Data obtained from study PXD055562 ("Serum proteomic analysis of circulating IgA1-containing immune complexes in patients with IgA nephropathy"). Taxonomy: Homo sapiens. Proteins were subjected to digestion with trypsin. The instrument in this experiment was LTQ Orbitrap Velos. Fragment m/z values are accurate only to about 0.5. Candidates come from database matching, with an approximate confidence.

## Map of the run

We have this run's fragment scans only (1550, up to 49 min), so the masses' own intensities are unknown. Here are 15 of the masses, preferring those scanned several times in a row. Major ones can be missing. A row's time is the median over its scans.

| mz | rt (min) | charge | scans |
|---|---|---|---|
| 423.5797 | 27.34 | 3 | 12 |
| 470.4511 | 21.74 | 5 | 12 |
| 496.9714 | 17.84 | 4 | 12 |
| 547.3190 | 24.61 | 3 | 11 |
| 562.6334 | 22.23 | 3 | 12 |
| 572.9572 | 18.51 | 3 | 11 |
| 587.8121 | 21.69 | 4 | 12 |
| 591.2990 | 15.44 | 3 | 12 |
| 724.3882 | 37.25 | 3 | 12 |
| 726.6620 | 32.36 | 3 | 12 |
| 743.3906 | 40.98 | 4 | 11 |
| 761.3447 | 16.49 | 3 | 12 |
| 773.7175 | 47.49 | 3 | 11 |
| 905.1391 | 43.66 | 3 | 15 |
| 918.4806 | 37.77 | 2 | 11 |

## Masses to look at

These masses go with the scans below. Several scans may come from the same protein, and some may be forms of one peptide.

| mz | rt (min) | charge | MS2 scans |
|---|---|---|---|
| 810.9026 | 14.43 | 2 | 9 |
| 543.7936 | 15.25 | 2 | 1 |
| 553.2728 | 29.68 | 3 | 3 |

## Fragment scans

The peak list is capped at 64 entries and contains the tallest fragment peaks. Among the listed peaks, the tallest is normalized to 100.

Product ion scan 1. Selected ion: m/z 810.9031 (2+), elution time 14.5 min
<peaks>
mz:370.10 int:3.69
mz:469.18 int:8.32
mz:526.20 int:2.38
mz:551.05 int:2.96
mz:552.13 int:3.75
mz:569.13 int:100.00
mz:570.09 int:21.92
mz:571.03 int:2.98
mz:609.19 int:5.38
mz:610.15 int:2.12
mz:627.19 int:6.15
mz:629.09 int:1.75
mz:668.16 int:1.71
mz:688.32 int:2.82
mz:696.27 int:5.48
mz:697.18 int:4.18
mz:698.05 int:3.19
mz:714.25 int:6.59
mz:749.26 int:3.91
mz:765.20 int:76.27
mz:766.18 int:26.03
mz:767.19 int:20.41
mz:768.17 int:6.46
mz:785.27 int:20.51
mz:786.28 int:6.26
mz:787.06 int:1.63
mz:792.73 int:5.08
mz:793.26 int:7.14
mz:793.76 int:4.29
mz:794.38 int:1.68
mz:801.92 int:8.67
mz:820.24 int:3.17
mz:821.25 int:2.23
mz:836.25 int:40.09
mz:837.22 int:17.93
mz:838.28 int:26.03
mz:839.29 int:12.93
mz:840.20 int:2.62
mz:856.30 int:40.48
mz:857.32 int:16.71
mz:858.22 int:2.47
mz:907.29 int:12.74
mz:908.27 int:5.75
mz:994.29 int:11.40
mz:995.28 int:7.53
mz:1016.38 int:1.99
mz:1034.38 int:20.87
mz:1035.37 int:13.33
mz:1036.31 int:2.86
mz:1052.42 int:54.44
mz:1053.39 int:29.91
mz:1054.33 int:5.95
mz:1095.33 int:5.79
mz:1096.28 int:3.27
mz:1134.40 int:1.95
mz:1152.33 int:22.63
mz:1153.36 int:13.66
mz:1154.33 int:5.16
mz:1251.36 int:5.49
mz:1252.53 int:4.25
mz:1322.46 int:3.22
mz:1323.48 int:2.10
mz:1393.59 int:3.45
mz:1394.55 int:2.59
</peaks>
Identified fragments:
569.13  y5
765.20  y7
1052.42  b12
856.30  b10
836.25  y8
1053.39  b12 M+1
766.18  y7 M+1
838.28  b10-H2O
1152.33  y12
570.09  y5 M+1
1034.38  b12-H2O
785.27  b9
837.22  y8 M+1
857.32  b10 M+1
1153.36  y12 M+1
907.29  y9
994.29  y10
801.92  precursor-H2O 2+
469.18  b5
995.28  y10 M+1
714.25  b8
786.28  b9 M+1
627.19  b7
1095.33  y11
908.27  y9 M+1
1251.36  y13
696.27  b8-H2O
609.19  b7-H2O
1252.53  y13 M+1
552.13  y5-NH3
370.10  b4
1393.59  y15
1096.28  y11 M+1
1322.46  y14
551.05  y5-H2O
1394.55  y15 M+1
526.20  b6
1323.48  y14 M+1
1134.40  y12-H2O
668.16  y6
Assignment: VQAAVGTSAAPVPSDNH
P(correct): 99%
Next best: none
From: Apolipoprotein E (APOE, P02649)

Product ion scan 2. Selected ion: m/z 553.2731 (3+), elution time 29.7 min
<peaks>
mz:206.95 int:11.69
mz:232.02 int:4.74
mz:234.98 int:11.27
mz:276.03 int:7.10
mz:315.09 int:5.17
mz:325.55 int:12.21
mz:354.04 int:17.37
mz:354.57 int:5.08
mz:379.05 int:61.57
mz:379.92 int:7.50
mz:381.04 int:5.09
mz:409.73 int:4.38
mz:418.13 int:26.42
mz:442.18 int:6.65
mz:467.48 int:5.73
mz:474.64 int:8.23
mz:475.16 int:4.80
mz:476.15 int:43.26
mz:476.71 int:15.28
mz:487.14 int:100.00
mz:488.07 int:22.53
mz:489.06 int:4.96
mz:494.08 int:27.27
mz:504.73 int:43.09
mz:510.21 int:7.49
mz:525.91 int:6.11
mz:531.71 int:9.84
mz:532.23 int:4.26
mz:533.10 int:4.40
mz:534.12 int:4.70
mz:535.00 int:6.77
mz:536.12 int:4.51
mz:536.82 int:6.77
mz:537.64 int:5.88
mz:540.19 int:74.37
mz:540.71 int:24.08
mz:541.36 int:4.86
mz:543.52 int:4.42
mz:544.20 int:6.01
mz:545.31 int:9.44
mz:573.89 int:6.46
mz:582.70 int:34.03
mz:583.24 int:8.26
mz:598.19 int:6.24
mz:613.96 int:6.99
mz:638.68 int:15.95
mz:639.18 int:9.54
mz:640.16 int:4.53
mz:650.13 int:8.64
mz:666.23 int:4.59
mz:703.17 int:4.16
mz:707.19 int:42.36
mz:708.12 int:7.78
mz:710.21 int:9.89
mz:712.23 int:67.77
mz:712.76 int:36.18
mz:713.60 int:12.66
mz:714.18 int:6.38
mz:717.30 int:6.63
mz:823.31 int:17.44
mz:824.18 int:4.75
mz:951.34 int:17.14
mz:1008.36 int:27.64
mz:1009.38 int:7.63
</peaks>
Identified fragments:
712.23  y13 2+
379.05  y3
476.15  b8 2+
504.73  b9 2+
707.19  y7
582.70  b11 2+
1008.36  b9
494.08  y4
418.13  y8 2+
823.31  b7
354.04  a3 or y7 2+
951.34  b8
638.68  y12 2+
325.55  y6 2+
206.95  a2
234.98  b2
710.21  b6
639.18  b5
545.31  b10-H2O 2+
650.13  y6
474.64  y9 2+
708.12  y7 M+1
1009.38  b9 M+1
379.92  y3 M+1
276.03  y5 2+
824.18  b7 M+1
232.02  y2
534.12  y5-NH3
533.10  y5-H2O
Assignment: SFFKEALQGVGDM(+15.99)GR
P(correct): 99%
Next best: none
From: Serum amyloid A-4 protein (SAA4, P35542)

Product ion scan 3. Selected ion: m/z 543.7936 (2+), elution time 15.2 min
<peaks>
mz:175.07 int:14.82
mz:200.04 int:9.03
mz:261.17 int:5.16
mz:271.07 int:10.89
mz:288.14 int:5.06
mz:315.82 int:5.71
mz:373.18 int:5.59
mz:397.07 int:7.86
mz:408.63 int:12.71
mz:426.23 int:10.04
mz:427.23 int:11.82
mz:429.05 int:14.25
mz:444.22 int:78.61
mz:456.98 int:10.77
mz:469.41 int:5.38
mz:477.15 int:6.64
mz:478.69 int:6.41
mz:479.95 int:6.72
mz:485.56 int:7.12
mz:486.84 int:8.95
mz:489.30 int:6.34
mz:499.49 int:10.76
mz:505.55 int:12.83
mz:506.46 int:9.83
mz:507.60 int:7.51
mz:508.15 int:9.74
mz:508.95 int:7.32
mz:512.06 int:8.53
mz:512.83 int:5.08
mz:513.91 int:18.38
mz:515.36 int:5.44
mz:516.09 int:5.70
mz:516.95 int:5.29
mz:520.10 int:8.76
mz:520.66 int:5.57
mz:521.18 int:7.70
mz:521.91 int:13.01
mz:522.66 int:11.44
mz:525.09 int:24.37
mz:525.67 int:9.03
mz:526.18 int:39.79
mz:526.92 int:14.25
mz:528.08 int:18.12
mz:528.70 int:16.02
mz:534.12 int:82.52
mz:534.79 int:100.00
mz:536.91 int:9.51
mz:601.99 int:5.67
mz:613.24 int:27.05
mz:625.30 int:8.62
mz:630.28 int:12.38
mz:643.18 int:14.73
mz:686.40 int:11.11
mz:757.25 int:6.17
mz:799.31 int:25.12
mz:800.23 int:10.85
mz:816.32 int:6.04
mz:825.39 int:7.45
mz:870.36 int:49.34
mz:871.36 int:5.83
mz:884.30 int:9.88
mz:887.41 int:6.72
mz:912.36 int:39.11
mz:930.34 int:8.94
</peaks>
Identified fragments:
534.79  precursor-H2O 2+
444.22  y3
870.36  y7-NH3
912.36  b8
613.24  y5-NH3
799.31  b7
175.07  y1
643.18  b6
408.63  y6 2+
630.28  y5
427.23  y3-NH3
271.07  b3
800.23  b7 M+1
426.23  y3-H2O
508.15  y8 2+
200.04  b2
887.41  y7
816.32  y6
871.36  y7-NH3 M+1
315.82  y5 2+
288.14  y2
Assignment: AQAWGERLR
P(correct): 99%
Next best: none
From: Apolipoprotein E (APOE, P02649)

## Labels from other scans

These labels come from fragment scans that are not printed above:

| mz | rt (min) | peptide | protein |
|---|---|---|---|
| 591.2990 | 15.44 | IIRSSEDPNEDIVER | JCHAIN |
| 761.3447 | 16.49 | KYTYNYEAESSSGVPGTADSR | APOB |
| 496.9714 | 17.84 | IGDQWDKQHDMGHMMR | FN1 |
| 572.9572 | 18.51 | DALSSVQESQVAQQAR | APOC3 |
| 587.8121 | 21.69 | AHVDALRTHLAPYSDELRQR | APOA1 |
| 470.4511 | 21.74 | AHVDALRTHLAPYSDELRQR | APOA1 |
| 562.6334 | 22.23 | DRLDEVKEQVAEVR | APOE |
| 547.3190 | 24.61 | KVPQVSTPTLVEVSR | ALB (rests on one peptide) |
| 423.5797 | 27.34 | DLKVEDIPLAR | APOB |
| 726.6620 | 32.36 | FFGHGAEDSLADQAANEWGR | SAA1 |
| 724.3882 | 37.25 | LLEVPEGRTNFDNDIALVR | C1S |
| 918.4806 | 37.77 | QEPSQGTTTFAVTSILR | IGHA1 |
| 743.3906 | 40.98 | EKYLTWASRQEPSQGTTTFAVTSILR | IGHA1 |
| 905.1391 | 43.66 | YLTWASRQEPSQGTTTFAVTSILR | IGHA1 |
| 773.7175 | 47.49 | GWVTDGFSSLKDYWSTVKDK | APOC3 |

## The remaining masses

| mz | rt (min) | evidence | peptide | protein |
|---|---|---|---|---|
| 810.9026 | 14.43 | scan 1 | VQAAVGTSAAPVPSDNH | APOE |
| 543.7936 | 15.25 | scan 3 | AQAWGERLR | APOE |
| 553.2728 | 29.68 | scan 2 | SFFKEALQGVGDM(+15.99)GR | SAA4 |

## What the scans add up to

- Scans 1 and 3: 2 peptides of Apolipoprotein E (APOE, P02649). These scans cover residues 225-233 and 301-317 of its 317 residues.